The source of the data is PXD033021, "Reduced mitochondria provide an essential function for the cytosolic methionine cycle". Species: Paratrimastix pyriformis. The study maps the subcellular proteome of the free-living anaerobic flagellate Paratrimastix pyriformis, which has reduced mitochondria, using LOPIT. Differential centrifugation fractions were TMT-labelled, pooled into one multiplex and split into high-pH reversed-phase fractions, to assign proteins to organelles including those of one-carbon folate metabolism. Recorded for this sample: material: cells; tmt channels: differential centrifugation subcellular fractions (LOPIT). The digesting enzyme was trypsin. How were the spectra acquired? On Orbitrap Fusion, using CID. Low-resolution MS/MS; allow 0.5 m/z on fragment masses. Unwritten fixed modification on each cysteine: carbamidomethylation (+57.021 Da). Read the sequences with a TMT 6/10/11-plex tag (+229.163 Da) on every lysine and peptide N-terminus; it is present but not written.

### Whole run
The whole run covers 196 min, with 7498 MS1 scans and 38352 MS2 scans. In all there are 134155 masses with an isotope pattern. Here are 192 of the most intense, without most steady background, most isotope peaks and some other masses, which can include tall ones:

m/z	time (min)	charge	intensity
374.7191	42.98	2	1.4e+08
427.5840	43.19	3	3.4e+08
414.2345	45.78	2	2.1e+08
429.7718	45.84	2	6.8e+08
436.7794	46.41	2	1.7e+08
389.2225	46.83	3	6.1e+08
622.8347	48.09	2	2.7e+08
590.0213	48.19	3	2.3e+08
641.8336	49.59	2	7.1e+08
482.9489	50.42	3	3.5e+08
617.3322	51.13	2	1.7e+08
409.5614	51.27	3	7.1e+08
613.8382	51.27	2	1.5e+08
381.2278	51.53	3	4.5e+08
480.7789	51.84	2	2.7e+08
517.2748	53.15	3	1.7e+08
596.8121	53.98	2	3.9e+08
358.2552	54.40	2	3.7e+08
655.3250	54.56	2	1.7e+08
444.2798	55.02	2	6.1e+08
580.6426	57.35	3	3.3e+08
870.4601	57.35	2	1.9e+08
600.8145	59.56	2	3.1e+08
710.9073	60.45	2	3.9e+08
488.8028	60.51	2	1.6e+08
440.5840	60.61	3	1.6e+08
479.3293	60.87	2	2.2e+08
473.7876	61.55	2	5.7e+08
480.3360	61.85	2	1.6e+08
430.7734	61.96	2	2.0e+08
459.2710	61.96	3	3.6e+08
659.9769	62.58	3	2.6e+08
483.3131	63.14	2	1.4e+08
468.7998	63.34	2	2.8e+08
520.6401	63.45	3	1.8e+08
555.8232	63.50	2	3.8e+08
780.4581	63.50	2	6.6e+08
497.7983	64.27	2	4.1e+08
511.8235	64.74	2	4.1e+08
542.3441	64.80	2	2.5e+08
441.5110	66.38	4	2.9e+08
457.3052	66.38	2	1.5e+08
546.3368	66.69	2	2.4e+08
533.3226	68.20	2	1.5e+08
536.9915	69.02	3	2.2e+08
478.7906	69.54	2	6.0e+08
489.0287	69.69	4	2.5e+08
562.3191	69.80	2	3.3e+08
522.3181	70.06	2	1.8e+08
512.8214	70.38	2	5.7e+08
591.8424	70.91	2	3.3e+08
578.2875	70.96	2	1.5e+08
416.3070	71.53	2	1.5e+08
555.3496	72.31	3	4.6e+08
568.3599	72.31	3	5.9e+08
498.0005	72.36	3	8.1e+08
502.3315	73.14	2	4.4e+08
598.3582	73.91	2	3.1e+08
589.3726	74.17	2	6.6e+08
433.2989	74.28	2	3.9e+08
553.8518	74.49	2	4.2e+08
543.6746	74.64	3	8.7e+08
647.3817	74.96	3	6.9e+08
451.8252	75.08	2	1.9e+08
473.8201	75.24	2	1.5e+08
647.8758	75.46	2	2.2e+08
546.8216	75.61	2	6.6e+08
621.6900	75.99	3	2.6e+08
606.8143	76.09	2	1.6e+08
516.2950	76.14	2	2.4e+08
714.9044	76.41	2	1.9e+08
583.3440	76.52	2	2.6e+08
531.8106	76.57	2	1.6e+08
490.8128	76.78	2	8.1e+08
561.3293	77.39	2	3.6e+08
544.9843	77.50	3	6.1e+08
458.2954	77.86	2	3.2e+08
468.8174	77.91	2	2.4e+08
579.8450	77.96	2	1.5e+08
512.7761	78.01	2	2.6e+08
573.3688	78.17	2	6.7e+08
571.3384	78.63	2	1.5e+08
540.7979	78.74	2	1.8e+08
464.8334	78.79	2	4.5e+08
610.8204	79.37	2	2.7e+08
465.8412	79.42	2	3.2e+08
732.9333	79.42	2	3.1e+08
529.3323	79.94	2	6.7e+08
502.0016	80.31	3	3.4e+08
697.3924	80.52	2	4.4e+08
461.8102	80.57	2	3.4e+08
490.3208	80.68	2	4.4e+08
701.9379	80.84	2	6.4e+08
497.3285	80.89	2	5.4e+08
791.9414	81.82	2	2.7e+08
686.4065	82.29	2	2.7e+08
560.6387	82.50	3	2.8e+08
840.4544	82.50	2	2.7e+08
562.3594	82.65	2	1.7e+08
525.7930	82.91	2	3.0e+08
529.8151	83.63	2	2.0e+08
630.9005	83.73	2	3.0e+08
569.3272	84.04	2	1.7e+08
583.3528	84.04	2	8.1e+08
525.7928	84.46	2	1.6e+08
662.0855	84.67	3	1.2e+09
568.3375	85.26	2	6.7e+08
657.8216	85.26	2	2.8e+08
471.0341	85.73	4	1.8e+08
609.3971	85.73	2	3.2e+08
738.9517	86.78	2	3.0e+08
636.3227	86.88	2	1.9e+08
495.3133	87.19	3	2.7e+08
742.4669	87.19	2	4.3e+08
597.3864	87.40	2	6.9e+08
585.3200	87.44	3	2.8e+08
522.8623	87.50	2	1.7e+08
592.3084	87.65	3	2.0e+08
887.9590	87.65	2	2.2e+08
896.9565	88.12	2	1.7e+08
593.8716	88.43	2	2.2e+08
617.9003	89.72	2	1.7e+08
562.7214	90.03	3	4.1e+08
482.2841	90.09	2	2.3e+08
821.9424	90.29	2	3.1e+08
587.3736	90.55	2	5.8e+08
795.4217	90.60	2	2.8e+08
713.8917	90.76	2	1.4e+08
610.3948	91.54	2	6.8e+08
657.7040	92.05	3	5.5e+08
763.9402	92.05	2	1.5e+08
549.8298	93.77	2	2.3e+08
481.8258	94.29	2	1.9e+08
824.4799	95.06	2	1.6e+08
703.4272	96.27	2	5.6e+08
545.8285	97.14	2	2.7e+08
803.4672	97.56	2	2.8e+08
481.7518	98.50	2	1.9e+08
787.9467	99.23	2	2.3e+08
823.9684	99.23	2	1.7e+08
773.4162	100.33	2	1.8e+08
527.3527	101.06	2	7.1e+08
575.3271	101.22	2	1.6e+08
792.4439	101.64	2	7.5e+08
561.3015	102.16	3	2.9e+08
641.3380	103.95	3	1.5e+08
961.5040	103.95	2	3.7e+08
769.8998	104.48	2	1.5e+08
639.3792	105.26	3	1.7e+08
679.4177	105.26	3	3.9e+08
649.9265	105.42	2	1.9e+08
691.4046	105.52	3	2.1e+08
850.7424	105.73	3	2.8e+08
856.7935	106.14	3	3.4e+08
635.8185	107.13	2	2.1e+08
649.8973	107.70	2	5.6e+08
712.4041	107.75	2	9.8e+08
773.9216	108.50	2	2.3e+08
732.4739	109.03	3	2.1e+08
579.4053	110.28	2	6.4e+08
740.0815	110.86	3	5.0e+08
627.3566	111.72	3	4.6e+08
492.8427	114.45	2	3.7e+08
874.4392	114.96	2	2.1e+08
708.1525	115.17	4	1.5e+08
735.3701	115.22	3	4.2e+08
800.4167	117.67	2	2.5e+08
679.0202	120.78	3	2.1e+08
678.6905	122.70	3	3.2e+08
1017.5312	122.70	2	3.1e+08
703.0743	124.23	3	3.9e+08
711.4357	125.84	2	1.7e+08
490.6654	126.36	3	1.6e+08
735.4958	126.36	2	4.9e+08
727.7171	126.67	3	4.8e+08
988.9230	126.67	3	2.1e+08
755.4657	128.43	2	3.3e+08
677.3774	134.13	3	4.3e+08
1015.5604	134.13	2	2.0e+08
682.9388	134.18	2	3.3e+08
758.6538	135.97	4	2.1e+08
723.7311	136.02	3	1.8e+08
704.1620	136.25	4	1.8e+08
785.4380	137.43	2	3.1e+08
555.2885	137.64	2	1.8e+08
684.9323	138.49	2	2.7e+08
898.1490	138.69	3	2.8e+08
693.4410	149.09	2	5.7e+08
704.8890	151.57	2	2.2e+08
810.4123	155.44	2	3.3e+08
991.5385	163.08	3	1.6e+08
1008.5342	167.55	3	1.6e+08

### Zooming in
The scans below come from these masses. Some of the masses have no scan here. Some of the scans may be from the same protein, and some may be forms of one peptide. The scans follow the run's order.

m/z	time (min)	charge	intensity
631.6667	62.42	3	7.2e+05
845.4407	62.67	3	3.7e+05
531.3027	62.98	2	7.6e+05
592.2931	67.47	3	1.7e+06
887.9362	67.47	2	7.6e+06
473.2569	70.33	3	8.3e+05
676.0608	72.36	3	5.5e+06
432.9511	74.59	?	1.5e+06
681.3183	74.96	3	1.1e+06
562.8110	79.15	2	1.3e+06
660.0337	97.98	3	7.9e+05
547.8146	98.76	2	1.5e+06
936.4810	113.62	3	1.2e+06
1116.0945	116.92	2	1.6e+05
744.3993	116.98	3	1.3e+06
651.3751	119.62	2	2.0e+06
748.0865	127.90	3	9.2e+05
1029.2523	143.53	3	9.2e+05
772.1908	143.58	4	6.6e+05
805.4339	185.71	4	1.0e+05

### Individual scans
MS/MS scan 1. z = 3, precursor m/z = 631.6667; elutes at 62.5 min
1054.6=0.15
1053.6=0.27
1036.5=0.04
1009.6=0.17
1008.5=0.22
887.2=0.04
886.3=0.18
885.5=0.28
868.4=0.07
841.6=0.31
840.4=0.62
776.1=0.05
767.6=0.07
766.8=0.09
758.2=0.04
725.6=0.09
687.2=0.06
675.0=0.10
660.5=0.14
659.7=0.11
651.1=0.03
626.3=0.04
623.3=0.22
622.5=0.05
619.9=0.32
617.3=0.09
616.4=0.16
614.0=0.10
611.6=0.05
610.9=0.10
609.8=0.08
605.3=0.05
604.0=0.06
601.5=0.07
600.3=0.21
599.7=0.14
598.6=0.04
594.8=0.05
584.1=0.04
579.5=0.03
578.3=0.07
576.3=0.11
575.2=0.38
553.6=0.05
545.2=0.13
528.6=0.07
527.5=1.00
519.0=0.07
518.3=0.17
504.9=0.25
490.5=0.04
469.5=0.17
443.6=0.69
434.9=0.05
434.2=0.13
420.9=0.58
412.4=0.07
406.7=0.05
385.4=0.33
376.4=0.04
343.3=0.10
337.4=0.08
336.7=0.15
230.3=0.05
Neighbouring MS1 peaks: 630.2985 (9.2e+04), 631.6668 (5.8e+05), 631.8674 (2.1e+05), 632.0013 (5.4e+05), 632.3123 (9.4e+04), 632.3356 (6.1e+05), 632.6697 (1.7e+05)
Fragment ions: 343.3 -> y3 +PAR, 545.2 -> y5 +TT, 616.4 -> y6 +A, 687.2 -> y7 +A, 885.5 -> y9 +PT, 443.6 -> y9 2+, 1053.6 -> y11 +PA, 527.5 -> y11 2+, 659.7 -> y14 2+ +PPA, 575.2 -> b3 +ACN, 385.4 -> b5 2+ +PP, 840.4 -> b6 +A, 420.9 -> b6 2+, 1008.5 -> b8 +PA, 504.9 -> b8 2+, 675.0 -> b12 2+, 725.6 -> b13 2+ +T, 776.1 -> b14 2+ +T, 868.4 -> y9-NH3, 434.2 -> y9-H2O 2+, 1036.5 -> y11-NH3, 518.3 -> y11-H2O 2+, 594.8 -> b10-H2O 2+, 766.8 -> b14-H2O 2+, 576.3 -> b3 iso1, 886.3 -> y9 iso1, 1009.6 -> b8 iso1, 1054.6 -> y11 iso1
Best match: ACNPPAPAPTAATTPAR
Assignment confidence: secure, 99%
Source protein: Nucleoporin protein Ndc1-Nup (PAPYR_6953, A0ABQ8UEA3)

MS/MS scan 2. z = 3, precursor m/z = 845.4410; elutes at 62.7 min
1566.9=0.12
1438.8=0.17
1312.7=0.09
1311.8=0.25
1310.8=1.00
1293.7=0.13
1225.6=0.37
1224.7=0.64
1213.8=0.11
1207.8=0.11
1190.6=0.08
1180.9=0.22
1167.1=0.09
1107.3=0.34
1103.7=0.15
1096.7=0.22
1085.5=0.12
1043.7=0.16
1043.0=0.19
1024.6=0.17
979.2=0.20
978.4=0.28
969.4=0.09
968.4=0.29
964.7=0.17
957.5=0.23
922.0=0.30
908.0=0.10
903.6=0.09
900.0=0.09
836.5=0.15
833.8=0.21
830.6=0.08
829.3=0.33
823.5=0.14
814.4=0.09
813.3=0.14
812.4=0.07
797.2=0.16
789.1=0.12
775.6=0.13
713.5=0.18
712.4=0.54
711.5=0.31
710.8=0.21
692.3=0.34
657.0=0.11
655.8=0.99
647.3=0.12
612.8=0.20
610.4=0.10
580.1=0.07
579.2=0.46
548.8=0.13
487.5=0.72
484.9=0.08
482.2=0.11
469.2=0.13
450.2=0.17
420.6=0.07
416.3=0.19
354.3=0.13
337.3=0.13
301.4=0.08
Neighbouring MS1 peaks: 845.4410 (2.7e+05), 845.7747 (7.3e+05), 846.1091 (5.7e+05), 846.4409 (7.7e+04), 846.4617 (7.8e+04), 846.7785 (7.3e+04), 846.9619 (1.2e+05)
Fragment ions: 450.2 -> y3 +QFR, 579.2 -> y4 +E, 692.3 -> y5 +L, 829.3 -> y6 +H, 957.5 -> y7 +Q, 1085.5 -> y8 +Q, 1310.8 -> y10 +PQ, 655.8 -> y10 2+, 1438.8 -> y11 +Q, 1566.9 -> y12 +Q, 1024.6 -> y16 2+, 1103.7 -> y18 2+ +SA, 416.3 -> b2 +VS, 487.5 -> b3 +A, 712.4 -> b5 +PQ, 420.6 -> b6 2+ +Q, 968.4 -> b7 +Q, 1096.7 -> b8 +Q, 1224.7 -> b9 +Q, 612.8 -> b9 2+, 922.0 -> b14 2+, 978.4 -> b15 2+ +L, 1043.0 -> b16 2+ +E, 1107.3 -> b17 2+ +Q, 1180.9 -> b18 2+ +F, 301.4 -> a1, 580.1 -> y4 iso1, 713.5 -> b5 iso1, 969.4 -> b7 iso1, 1225.6 -> b9 iso1, 1311.8 -> y10 iso1
Best match: VSAPQQQQQPQQQHLEQFR
Assignment confidence: secure, 99%
Source protein: Protein CLP1 homolog (PAPYR_3092, A0ABQ8UU00)

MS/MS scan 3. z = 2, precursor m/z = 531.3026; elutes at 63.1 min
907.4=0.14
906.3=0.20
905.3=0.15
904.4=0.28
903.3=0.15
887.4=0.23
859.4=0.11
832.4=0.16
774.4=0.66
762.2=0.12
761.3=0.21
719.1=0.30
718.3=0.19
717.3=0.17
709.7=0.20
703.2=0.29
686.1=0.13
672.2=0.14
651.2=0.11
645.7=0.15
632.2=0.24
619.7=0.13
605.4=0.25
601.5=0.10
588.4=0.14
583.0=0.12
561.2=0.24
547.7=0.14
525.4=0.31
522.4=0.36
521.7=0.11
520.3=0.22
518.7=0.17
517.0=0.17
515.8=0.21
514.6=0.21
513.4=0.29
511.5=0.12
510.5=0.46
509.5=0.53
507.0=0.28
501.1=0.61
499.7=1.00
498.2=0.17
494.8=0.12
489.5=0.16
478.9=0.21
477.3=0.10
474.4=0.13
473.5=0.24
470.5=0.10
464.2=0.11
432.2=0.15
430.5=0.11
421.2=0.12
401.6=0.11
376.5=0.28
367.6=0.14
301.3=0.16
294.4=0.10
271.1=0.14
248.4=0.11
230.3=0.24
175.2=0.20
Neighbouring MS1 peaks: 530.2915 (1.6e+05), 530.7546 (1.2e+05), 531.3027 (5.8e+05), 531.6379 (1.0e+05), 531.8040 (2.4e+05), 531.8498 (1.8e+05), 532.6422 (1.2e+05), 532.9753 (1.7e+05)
Fragment ions: 175.2 -> y1 +R, 501.1 -> y5, 761.3 -> y7 +ME, 432.2 -> b2 +AM, 561.2 -> b3 +E, 632.2 -> b4 +A, 703.2 -> b5 +A, 774.4 -> b6 +A, 887.4 -> b7 +L, 271.1 -> y2-NH3, 522.4 -> parent-H2O 2+, 762.2 -> y7 iso1
Best match: AMEAAALR
Assignment confidence: probable, 90%
Source protein: Dilute domain-containing protein (PAPYR_2442, A0ABQ8UQE2)

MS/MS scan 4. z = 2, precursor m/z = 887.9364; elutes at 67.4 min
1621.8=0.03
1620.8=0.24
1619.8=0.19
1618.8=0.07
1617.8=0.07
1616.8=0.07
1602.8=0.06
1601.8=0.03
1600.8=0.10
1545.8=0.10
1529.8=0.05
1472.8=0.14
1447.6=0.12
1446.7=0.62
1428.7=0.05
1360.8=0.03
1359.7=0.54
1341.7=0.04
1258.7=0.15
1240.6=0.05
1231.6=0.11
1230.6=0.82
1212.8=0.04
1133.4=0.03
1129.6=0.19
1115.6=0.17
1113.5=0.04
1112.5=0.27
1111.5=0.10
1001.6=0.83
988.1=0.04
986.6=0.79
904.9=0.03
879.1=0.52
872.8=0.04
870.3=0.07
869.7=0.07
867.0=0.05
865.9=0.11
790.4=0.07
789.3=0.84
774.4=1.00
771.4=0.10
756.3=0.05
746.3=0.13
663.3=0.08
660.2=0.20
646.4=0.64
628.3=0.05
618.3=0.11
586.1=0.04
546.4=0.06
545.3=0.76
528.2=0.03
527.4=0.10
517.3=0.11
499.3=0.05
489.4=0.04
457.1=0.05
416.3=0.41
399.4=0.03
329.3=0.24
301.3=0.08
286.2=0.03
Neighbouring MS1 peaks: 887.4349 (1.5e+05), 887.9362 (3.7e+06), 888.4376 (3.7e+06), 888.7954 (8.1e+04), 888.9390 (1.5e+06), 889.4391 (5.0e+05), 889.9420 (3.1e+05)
Fragment ions: 545.3 -> y5, 660.2 -> y6 +D, 789.3 -> y7 +E, 1001.6 -> y9 +PD, 1129.6 -> y10 +Q, 1258.7 -> y11 +E, 1446.7 -> y13 +ST, 329.3 -> b1 +V, 517.3 -> b3 +ST, 646.4 -> b4 +E, 774.4 -> b5 +Q, 986.6 -> b7 +PD, 1115.6 -> b8 +E, 1230.6 -> b9 +D, 1472.8 -> b11 +EI, 1529.8 -> b12 +G, 1600.8 -> b13 +A, 286.2 -> y3-NH3, 527.4 -> y5-H2O, 771.4 -> y7-H2O, 1111.5 -> y10-H2O, 1112.5 -> y10-NH3, 1240.6 -> y11-H2O, 1428.7 -> y13-H2O, 499.3 -> b3-H2O, 628.3 -> b4-H2O, 301.3 -> a1, 489.4 -> a3, 618.3 -> a4, 416.3 -> y4 or b2, 1359.7 -> y12 or b10, 879.1 -> parent-H2O 2+, 528.2 -> y5-H2O iso1, 546.4 -> y5 iso1, 790.4 -> y7 iso1, 1113.5 -> y10-NH3 iso1, 1231.6 -> b9 iso1, 1447.6 -> y13 iso1, 1601.8 -> b13 iso1
Best match: VSTEQPDEDEIGAR
Assignment confidence: secure, 99%
Source protein: U3 small nucleolar RNA-interacting protein 2 (PAPYR_4354, A0ABQ8UQ03)

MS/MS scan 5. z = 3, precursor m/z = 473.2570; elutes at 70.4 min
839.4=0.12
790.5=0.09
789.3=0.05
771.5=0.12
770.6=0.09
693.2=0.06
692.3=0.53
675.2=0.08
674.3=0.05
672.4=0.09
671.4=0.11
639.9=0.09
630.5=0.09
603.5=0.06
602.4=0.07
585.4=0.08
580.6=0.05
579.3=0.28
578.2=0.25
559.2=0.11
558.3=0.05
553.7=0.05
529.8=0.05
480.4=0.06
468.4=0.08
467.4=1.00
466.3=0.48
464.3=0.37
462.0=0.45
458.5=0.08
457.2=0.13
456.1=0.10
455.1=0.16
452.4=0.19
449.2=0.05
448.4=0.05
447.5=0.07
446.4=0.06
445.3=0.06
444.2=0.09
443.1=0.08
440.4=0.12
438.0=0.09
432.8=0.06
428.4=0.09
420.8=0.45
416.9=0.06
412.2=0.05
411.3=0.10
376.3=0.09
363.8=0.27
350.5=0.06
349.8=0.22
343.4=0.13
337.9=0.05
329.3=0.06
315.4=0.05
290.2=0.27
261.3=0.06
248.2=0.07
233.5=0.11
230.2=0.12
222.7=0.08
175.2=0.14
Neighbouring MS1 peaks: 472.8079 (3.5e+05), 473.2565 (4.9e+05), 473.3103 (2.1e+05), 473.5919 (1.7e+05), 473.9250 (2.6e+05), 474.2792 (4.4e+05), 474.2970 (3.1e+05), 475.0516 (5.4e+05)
Fragment ions: 175.2 -> y1 +R, 578.2 -> y5, 692.3 -> y6 +N, 839.4 -> y7 +F, 329.3 -> b1 +V, 466.3 -> b2 +H, 233.5 -> b2 2+, 579.3 -> b3 +L, 420.8 -> b5 2+ +FN, 674.3 -> y6-H2O, 363.8 -> b4 2+ or y9 3+, 467.4 -> parent-H2O 3+, 693.2 -> y6 iso1
Best match: VHLFNTGNMR
Assignment confidence: favoured, 70%
Alternative assignments: something unlisted (outside chance, 30%)
Source protein: Uncharacterized protein (PAPYR_5221, A0ABQ8UI81), if the peptide is right

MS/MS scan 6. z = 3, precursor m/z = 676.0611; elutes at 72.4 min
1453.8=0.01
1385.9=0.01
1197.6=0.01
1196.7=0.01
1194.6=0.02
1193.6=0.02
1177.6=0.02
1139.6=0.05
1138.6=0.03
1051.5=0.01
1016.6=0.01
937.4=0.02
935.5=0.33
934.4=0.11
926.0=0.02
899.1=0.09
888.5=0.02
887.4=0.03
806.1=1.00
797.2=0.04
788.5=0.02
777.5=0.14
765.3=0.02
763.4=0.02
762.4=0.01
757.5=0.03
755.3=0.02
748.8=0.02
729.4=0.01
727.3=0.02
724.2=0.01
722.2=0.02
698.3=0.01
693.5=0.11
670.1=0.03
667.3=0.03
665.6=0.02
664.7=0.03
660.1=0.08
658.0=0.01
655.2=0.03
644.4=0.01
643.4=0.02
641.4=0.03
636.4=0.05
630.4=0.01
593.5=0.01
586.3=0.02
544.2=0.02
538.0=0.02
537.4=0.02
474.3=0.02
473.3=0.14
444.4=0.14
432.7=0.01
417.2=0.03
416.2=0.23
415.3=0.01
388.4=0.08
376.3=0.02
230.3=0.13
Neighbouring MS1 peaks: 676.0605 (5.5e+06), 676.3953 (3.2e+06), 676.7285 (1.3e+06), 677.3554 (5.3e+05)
Fragment ions: 473.3 -> y2 +PK, 887.4 -> y4 +GK, 444.4 -> y4 2+, 636.4 -> y8 2+, 693.5 -> y10 2+ +GG, 757.5 -> y11 2+ +Q, 806.1 -> y12 2+ +P, 416.2 -> b1 +W, 641.4 -> b3 +PQ, 755.3 -> b5 +GG, 1139.6 -> b9, 777.5 -> b11 2+ +GK, 797.2 -> y12-H2O 2+, 388.4 -> a1, 670.1 -> parent-H2O 3+, 417.2 -> b1 iso1, 474.3 -> y2 iso1, 888.5 -> y4 iso1
Best match: WPQGGPSAEGKPK
Assignment confidence: secure, 99%
Source protein: Nucleoporin protein Ndc1-Nup (PAPYR_6953, A0ABQ8UEA3)

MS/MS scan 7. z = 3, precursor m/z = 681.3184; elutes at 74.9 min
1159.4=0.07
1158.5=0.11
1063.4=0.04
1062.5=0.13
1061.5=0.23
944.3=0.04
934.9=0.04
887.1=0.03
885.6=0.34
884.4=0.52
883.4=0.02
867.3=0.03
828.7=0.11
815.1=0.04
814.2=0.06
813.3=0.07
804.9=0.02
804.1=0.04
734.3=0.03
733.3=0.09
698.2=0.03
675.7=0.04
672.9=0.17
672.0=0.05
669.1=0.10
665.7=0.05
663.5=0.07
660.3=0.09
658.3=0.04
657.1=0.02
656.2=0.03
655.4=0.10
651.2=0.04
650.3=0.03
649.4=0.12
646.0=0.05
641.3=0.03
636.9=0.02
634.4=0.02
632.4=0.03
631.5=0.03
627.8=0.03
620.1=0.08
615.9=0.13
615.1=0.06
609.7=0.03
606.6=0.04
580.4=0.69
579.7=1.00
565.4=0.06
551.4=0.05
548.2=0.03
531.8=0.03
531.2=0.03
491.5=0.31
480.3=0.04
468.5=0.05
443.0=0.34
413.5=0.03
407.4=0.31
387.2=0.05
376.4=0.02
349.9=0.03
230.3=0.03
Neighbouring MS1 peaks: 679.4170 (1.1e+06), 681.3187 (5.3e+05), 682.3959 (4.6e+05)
Fragment ions: 387.2 -> y3 +PDR, 733.3 -> y6 +GCE, 1061.5 -> y9 +PCA, 1158.5 -> y10 +P, 579.7 -> y10 2+, 672.9 -> y12 2+ +DA, 480.3 -> b2 +IH, 551.4 -> b3 +A, 698.2 -> b4 +F, 813.3 -> b5 +D, 407.4 -> b5 2+, 884.4 -> b6 +A, 443.0 -> b6 2+, 491.5 -> b7 2+ +P, 620.1 -> b9 2+ +PC, 655.4 -> b10 2+ +A, 828.7 -> b13 2+ +GCE, 658.3 -> y5-H2O, 734.3 -> y6 iso1, 885.6 -> b6 iso1, 1062.5 -> y9 iso1, 1159.4 -> y10 iso1
Best match: IHAFDAPPCAGCEPDR
Assignment confidence: secure, 99%
Source protein: Uncharacterized protein (PAPYR_5221, A0ABQ8UI81)

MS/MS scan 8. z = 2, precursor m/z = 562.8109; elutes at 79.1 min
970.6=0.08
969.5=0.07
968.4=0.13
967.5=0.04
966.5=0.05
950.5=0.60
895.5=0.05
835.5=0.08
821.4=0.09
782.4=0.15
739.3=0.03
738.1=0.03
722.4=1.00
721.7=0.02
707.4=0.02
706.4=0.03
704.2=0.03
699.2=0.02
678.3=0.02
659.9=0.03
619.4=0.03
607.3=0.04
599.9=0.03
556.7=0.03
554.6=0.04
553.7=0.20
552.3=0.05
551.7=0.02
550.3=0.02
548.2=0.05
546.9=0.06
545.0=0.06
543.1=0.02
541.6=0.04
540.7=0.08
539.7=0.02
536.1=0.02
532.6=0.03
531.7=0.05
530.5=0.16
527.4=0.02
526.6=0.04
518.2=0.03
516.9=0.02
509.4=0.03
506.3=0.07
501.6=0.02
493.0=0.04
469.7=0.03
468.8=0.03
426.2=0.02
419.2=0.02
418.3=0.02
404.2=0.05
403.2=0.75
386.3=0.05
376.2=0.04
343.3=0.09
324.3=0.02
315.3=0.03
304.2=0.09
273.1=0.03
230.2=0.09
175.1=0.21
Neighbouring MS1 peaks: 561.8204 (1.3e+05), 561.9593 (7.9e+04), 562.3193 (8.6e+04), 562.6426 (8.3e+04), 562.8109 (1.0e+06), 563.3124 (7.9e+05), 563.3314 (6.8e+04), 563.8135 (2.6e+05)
Fragment ions: 175.1 -> y1 +R, 403.2 -> y3 +LD, 518.2 -> y4 +D, 619.4 -> y5 +T, 782.4 -> y6 +Y, 343.3 -> b1 +L, 506.3 -> b2 +Y, 607.3 -> b3 +T, 722.4 -> b4 +D, 835.5 -> b5 +L, 950.5 -> b6 +D, 273.1 -> y2-NH3, 386.3 -> y3-NH3, 315.3 -> a1, 553.7 -> parent-H2O 2+, 404.2 -> y3 iso1
Best match: LYTDLDR
Assignment confidence: probable, 95%
Source protein: Protein CLP1 homolog (PAPYR_3092, A0ABQ8UU00)

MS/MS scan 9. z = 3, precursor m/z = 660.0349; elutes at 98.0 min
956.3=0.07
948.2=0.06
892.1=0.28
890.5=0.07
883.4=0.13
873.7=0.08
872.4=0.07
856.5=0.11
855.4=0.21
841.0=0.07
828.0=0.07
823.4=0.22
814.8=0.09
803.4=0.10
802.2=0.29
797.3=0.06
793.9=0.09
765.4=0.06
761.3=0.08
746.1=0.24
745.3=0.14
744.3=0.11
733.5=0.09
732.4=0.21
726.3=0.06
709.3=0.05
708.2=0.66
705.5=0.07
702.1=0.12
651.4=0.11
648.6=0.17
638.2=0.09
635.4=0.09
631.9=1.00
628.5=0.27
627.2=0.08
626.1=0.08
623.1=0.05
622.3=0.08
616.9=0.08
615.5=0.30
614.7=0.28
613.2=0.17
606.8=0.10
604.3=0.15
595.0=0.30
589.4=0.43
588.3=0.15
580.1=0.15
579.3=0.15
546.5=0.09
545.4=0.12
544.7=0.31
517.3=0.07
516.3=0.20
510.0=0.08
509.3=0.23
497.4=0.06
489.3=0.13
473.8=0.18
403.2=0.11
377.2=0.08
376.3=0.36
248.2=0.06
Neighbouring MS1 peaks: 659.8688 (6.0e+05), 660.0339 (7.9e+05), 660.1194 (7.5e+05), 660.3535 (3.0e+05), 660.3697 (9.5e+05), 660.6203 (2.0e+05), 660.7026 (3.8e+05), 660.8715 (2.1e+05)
Fragment ions: 376.3 -> y1 +K, 489.3 -> y2 +I, 604.3 -> y3 +D, 732.4 -> y4 +Q, 890.5 -> y6 +SA, 616.9 -> y10 2+, 473.8 -> b8 2+, 509.3 -> b9 2+ +A, 544.7 -> b10 2+ +A, 588.3 -> b11 2+ +S, 745.3 -> b14 2+ +AQD, 802.2 -> b15 2+ +I, 872.4 -> y6-H2O, 579.3 -> b11-H2O 2+, 377.2 -> y1 iso1, 733.5 -> y4 iso1
Best match: ASSSLAEAAASAQDIK
Assignment confidence: secure, 99%
Source protein: Di19 zinc-binding domain-containing protein (PAPYR_259, A0ABQ8UV88)

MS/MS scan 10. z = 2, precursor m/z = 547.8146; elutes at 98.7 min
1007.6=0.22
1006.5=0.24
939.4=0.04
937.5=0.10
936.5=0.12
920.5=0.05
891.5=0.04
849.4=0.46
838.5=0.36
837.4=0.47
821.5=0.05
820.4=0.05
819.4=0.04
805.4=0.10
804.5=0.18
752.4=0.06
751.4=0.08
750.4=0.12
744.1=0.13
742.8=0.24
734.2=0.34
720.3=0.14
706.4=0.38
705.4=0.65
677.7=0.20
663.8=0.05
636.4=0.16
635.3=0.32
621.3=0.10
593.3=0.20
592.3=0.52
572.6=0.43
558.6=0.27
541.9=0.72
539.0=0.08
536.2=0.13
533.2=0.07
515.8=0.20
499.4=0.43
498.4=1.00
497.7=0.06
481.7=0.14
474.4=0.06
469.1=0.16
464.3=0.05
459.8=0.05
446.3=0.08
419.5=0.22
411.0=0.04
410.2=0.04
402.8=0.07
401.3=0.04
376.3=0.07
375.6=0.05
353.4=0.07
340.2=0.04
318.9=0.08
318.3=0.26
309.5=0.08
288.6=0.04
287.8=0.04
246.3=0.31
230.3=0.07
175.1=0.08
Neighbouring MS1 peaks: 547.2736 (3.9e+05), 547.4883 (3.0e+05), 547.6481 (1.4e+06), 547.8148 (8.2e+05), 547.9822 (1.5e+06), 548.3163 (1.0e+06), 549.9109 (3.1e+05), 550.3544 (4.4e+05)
Fragment ions: 175.1 -> y1 +R, 246.3 -> y2 +A, 720.3 -> b4, 849.4 -> b5 +E, 920.5 -> b6 +A, 446.3 -> a2, 621.3 -> y5 or b3, 539.0 -> parent-H2O 2+
Best match: LMFVEAR
Assignment confidence: probable, 90%
Source protein: Uncharacterized protein (PAPYR_5221, A0ABQ8UI81)

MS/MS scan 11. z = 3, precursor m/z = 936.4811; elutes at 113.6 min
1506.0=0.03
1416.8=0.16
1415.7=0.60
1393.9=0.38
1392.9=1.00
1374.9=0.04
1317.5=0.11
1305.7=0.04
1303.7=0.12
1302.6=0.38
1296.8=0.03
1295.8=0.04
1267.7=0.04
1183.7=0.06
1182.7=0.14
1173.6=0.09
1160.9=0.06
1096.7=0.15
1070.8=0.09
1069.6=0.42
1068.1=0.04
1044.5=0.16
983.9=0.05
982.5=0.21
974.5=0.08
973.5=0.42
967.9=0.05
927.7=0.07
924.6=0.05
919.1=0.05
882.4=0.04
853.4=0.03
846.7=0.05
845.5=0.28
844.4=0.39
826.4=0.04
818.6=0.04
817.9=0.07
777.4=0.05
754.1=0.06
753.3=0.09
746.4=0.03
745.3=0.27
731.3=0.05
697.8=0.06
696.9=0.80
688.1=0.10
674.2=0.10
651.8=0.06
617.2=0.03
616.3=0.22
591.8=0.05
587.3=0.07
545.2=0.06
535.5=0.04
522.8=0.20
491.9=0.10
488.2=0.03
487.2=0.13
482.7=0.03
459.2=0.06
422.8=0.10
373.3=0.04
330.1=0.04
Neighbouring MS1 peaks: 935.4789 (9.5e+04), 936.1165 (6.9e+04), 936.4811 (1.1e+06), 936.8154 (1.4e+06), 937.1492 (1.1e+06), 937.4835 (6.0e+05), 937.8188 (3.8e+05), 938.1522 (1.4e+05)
Fragment ions: 616.3 -> y6, 731.3 -> y7 +D, 845.5 -> y8 +N, 491.9 -> y9 2+ +H, 1069.6 -> y10 +S, 535.5 -> y10 2+, 1182.7 -> y11 +L, 591.8 -> y11 2+, 1295.8 -> y12 +L, 1392.9 -> y13 +P, 696.9 -> y13 2+, 1506.0 -> y14 +I, 753.3 -> y14 2+, 817.9 -> y15 2+ +E, 882.4 -> y16 2+ +E, 545.2 -> b3 +GEE, 844.4 -> b6 +EAV, 422.8 -> b6 2+, 973.5 -> b7 +E, 487.2 -> b7 2+, 1044.5 -> b8 +A, 522.8 -> b8 2+, 1173.6 -> b9 +E, 1302.6 -> b10 +E, 1415.7 -> b11 +I, 1096.7 -> b18 2+, 1160.9 -> b20 2+ +GA, 1267.7 -> b22 2+ +TI, 1317.5 -> b23 2+ +V, 688.1 -> y13-H2O 2+, 826.4 -> b6-H2O, 617.2 -> y6 iso1, 974.5 -> b7 iso1, 1183.7 -> y11 iso1, 1296.8 -> y12 iso1, 1303.7 -> b10 iso1, 1393.9 -> y13 iso1, 1416.8 -> b11 iso1
Best match: GEEEAVEAEEIPLLSHNDGATIVR
Assignment confidence: secure, 99%
Source protein: Nucleoporin protein Ndc1-Nup (PAPYR_6953, A0ABQ8UEA3)

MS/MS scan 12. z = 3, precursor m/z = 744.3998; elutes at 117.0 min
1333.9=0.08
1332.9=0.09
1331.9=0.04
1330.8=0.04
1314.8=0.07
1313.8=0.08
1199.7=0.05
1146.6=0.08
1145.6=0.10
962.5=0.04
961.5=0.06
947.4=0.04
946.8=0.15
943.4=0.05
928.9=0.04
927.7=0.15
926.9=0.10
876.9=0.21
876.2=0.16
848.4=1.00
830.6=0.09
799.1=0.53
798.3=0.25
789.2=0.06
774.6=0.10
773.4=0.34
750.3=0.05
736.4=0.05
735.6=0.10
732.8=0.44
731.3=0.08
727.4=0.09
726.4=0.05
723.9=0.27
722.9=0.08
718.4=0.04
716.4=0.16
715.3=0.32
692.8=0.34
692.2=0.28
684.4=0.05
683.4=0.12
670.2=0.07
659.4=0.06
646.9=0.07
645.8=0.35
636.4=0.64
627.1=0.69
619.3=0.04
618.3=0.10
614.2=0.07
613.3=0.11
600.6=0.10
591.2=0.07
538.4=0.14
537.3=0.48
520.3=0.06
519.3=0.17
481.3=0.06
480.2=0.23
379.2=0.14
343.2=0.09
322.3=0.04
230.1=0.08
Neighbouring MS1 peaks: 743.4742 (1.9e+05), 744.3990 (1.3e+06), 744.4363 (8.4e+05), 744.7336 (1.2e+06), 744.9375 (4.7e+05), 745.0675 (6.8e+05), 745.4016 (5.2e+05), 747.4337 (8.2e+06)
Fragment ions: 322.3 -> y2 +FR, 379.2 -> y3 +G, 480.2 -> y4 +T, 537.3 -> y5 +G, 636.4 -> y6 +V, 848.4 -> y8 +VL, 961.5 -> y9 +L, 613.3 -> b4, 670.2 -> b5 +G, 1199.7 -> b11, 600.6 -> b11 2+, 692.8 -> b13 2+ +AL, 798.3 -> b15 2+ +VL, 876.9 -> b17 2+ +VG, 926.9 -> b18 2+ +T, 519.3 -> y5-H2O, 618.3 -> y6-H2O, 830.6 -> y8-H2O, 723.9 -> y15-H2O 2+, 750.3 -> b6-NH3, 591.2 -> b11-H2O 2+, 627.1 -> b12-H2O 2+, 683.4 -> b13-H2O 2+, 732.8 -> y15 2+ or b14-H2O 2+, 538.4 -> y5 iso1, 962.5 -> y9 iso1
Best match: SPAQGPCGGGTALVLVGTGFR
Assignment confidence: secure, 99%
Source protein: IPT/TIG domain protein (PAPYR_8378, A0ABQ8UD88)

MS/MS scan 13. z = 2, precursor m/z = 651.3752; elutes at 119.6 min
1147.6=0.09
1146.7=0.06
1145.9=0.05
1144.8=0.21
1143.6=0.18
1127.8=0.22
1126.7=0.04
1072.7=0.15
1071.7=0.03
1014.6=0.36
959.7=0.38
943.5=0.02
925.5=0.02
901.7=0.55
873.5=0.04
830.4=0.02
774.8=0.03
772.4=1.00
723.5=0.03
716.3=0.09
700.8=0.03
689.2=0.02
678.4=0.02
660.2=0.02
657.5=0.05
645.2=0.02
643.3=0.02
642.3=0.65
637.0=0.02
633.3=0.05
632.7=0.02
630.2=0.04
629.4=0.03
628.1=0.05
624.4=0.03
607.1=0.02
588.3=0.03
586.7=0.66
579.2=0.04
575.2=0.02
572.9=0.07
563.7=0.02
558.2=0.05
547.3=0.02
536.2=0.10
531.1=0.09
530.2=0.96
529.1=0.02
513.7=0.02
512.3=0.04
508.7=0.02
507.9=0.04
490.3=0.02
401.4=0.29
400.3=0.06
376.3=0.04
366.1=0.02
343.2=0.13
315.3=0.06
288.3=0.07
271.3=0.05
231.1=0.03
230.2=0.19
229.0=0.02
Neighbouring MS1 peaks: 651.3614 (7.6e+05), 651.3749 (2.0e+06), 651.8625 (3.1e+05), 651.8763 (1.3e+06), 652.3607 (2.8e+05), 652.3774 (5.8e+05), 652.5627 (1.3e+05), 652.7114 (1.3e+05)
Fragment ions: 288.3 -> y2 +IR, 401.4 -> y3 +I, 530.2 -> y4 +E, 716.3 -> y6 +AD, 959.7 -> y8 +GW, 343.2 -> b1 +L, 400.3 -> b2 +G, 586.7 -> b3 +W, 657.5 -> b4 +A, 772.4 -> b5 +D, 901.7 -> b6 +E, 1014.6 -> b7 +I, 1127.8 -> b8 +I, 271.3 -> y2-NH3, 512.3 -> y4-H2O, 315.3 -> a1, 642.3 -> parent-H2O 2+, 531.1 -> y4 iso1
Best match: LGWADEIIR
Assignment confidence: secure, 99%
Source protein: IPT/TIG domain protein (PAPYR_8378, A0ABQ8UD88)

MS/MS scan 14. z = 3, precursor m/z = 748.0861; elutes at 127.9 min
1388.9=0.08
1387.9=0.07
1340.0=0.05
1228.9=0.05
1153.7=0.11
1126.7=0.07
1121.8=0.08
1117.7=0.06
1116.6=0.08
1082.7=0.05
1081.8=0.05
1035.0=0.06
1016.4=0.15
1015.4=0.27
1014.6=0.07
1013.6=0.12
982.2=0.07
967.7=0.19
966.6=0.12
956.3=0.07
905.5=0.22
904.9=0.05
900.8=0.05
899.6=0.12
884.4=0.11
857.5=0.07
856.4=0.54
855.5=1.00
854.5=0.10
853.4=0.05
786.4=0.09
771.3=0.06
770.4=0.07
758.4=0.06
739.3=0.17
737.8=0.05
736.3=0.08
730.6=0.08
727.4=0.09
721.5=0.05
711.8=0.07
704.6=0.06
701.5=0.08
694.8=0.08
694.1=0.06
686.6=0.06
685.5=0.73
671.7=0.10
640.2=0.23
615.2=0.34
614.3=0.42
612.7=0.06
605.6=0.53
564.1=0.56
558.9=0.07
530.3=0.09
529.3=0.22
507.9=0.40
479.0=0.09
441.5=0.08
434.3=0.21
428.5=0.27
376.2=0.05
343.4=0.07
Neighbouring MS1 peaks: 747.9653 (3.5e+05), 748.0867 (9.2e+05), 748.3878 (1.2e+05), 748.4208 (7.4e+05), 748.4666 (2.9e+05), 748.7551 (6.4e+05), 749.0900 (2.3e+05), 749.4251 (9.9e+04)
Fragment ions: 434.3 -> y4, 701.5 -> y7 +PAV, 758.4 -> y8 +G, 855.5 -> y9 +P, 428.5 -> y9 2+, 1015.4 -> y10 +C, 1116.6 -> y11 +T, 558.9 -> y11 2+, 786.4 -> b6, 899.6 -> b7 +I, 479.0 -> b8 2+ +G, 1013.6 -> b9 +G, 1126.7 -> b10 +L, 564.1 -> b10 2+, 614.3 -> b11 2+ +T, 1387.9 -> b12 +C, 905.5 -> b17 2+, 770.4 -> y16-H2O 2+, 605.6 -> b11-H2O 2+, 982.2 -> b19-H2O 2+, 685.5 -> b5 or b12-H2O 2+, 856.4 -> y9 iso1, 900.8 -> b7 iso1, 1014.6 -> b9 iso1, 1016.4 -> y10 iso1, 1117.7 -> y11 iso1, 1388.9 -> b12 iso1
Best match: AGLTLTIGGLTCPGPAVTASR
Assignment confidence: secure, 99%
Source protein: IPT/TIG domain protein (PAPYR_8378, A0ABQ8UD88)

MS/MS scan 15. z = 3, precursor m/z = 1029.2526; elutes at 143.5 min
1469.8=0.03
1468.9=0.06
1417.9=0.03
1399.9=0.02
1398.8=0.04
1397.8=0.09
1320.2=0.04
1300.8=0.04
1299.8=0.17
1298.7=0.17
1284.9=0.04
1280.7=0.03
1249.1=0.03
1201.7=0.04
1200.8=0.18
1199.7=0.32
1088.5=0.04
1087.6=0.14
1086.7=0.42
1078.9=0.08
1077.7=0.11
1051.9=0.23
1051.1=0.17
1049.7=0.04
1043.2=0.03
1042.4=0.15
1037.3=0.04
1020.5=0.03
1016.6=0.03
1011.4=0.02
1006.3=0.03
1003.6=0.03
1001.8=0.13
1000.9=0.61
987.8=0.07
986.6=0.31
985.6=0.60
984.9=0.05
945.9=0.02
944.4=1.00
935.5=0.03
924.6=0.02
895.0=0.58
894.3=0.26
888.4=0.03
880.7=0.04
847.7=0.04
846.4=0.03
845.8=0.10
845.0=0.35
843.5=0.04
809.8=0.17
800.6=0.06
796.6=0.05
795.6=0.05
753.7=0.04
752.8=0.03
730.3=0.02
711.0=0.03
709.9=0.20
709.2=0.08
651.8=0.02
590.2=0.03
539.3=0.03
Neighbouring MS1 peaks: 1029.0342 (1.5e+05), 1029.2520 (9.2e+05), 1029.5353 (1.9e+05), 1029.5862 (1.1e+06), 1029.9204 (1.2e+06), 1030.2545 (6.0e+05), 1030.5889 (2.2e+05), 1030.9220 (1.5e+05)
Fragment ions: 985.6 -> y9, 1086.7 -> y10 +T, 1199.7 -> y11 +L, 1298.7 -> y12 +V, 1397.8 -> y13 +V, 1468.9 -> y14 +A, 1077.7 -> b8, 1417.9 -> b11 +PQD, 709.9 -> b11 2+, 809.8 -> b13 2+ +SL, 845.0 -> b14 2+ +A, 895.0 -> b15 2+ +V, 944.4 -> b16 2+ +V, 1000.9 -> b17 2+ +L, 1051.1 -> b18 2+ +T, 1042.4 -> b18-H2O 2+, 1049.7 -> a8, 986.6 -> y9 iso1, 1078.9 -> b8 iso1, 1087.6 -> y10 iso1, 1200.8 -> y11 iso1, 1299.8 -> y12 iso1, 1398.8 -> y13 iso1, 1469.8 -> y14 iso1
Best match: RPAELPALPQDSLAVVLTPAQVAALCR
Assignment confidence: secure, 99%
Source protein: Nucleoporin protein Ndc1-Nup (PAPYR_6953, A0ABQ8UEA3)

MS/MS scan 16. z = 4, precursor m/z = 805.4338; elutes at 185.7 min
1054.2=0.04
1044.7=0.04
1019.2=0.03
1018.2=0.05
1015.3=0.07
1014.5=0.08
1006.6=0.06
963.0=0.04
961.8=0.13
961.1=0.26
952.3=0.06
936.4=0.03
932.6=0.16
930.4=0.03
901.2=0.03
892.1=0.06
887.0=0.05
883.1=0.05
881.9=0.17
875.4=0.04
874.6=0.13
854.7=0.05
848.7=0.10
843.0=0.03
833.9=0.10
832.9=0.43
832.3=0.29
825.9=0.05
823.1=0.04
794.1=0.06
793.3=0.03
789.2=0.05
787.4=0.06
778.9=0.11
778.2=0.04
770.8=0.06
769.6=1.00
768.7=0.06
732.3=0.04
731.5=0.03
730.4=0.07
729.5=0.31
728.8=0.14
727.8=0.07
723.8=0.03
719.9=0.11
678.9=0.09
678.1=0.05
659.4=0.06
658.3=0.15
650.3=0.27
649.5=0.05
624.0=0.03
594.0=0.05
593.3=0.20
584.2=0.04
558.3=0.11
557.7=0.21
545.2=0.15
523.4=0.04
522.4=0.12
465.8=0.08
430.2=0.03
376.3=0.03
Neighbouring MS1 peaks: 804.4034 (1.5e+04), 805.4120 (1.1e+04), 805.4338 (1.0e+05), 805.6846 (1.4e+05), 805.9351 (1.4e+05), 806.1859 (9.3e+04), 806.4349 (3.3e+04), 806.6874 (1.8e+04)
Fragment ions: 545.2 -> y5, 658.3 -> y6 +I, 729.5 -> y7 +A, 1014.5 -> y10 +N[Deamidated]GL, 832.9 -> y16 2+, 881.9 -> y17 2+ +V, 961.1 -> y19 2+ +GT, 930.4 -> b7, 522.4 -> b8 2+ +L, 874.6 -> b16-H2O 2+, 659.4 -> y6 iso1, 730.4 -> y7 iso1
Best match: ASPMENALAAIGTVPLPGWVN[Deamidated]GLAISPDAR
Assignment confidence: favoured, 75%
Alternative assignments: something unlisted (outside chance, 25%)
Source protein: U3 small nucleolar RNA-interacting protein 2 (PAPYR_4354, A0ABQ8UQ03), if the peptide is right

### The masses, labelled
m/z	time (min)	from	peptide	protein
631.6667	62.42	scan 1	ACNPPAPAPTAATTPAR	Nucleoporin protein Ndc1-Nup (A0ABQ8UEA3)
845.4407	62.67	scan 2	VSAPQQQQQPQQQHLEQFR	Protein CLP1 homolog (A0ABQ8UU00)
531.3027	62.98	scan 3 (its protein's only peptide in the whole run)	AMEAAALR	Dilute domain-containing protein (A0ABQ8UQE2) (rests on one peptide)
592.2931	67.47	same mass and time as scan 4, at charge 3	VSTEQPDEDEIGAR	U3 small nucleolar RNA-interacting protein 2 (A0ABQ8UQ03)
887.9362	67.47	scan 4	VSTEQPDEDEIGAR	U3 small nucleolar RNA-interacting protein 2 (A0ABQ8UQ03)
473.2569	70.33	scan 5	VHLFNTGNMR (uncertain)	Uncharacterized protein (A0ABQ8UI81), if the peptide is right
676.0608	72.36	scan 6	WPQGGPSAEGKPK	Nucleoporin protein Ndc1-Nup (A0ABQ8UEA3)
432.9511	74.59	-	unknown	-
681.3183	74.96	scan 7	IHAFDAPPCAGCEPDR	Uncharacterized protein (A0ABQ8UI81)
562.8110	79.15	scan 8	LYTDLDR	Protein CLP1 homolog (A0ABQ8UU00)
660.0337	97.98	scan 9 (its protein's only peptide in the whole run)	ASSSLAEAAASAQDIK	Di19 zinc-binding domain-containing protein (A0ABQ8UV88) (rests on one peptide)
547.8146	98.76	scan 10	LMFVEAR	Uncharacterized protein (A0ABQ8UI81)
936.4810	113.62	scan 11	GEEEAVEAEEIPLLSHNDGATIVR	Nucleoporin protein Ndc1-Nup (A0ABQ8UEA3)
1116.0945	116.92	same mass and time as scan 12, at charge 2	SPAQGPCGGGTALVLVGTGFR	IPT/TIG domain protein (A0ABQ8UD88)
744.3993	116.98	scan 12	SPAQGPCGGGTALVLVGTGFR	IPT/TIG domain protein (A0ABQ8UD88)
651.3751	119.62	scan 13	LGWADEIIR	IPT/TIG domain protein (A0ABQ8UD88)
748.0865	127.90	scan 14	AGLTLTIGGLTCPGPAVTASR	IPT/TIG domain protein (A0ABQ8UD88)
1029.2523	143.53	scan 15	RPAELPALPQDSLAVVLTPAQVAALCR	Nucleoporin protein Ndc1-Nup (A0ABQ8UEA3)
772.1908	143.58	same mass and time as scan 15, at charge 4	RPAELPALPQDSLAVVLTPAQVAALCR	Nucleoporin protein Ndc1-Nup (A0ABQ8UEA3)
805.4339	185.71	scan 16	ASPMENALAAIGTVPLPGWVN[Deamidated]GLAISPDAR (uncertain)	U3 small nucleolar RNA-interacting protein 2 (A0ABQ8UQ03), if the peptide is right

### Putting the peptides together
- Scans 1, 6, 11 and 15: 4 peptides of Nucleoporin protein Ndc1-Nup (PAPYR_6953, A0ABQ8UEA3). These scans cover residues 449-465, 627-639, 745-771 and 859-882 of its 922 residues.
- Scans 2 and 8: 2 peptides of Protein CLP1 homolog (PAPYR_3092, A0ABQ8UU00). These scans cover residues 9-27 and 271-277 of its 448 residues.
- Scans 7 and 10: 2 peptides of Uncharacterized protein (PAPYR_5221, A0ABQ8UI81). These scans cover residues 316-331 and 411-417 of its 826 residues. Scan 5 may belong here too.
- Scans 12, 13 and 14: 3 peptides of IPT/TIG domain protein (PAPYR_8378, A0ABQ8UD88). These scans cover residues 502-510, 1202-1222 and 1309-1329 of its 1624 residues.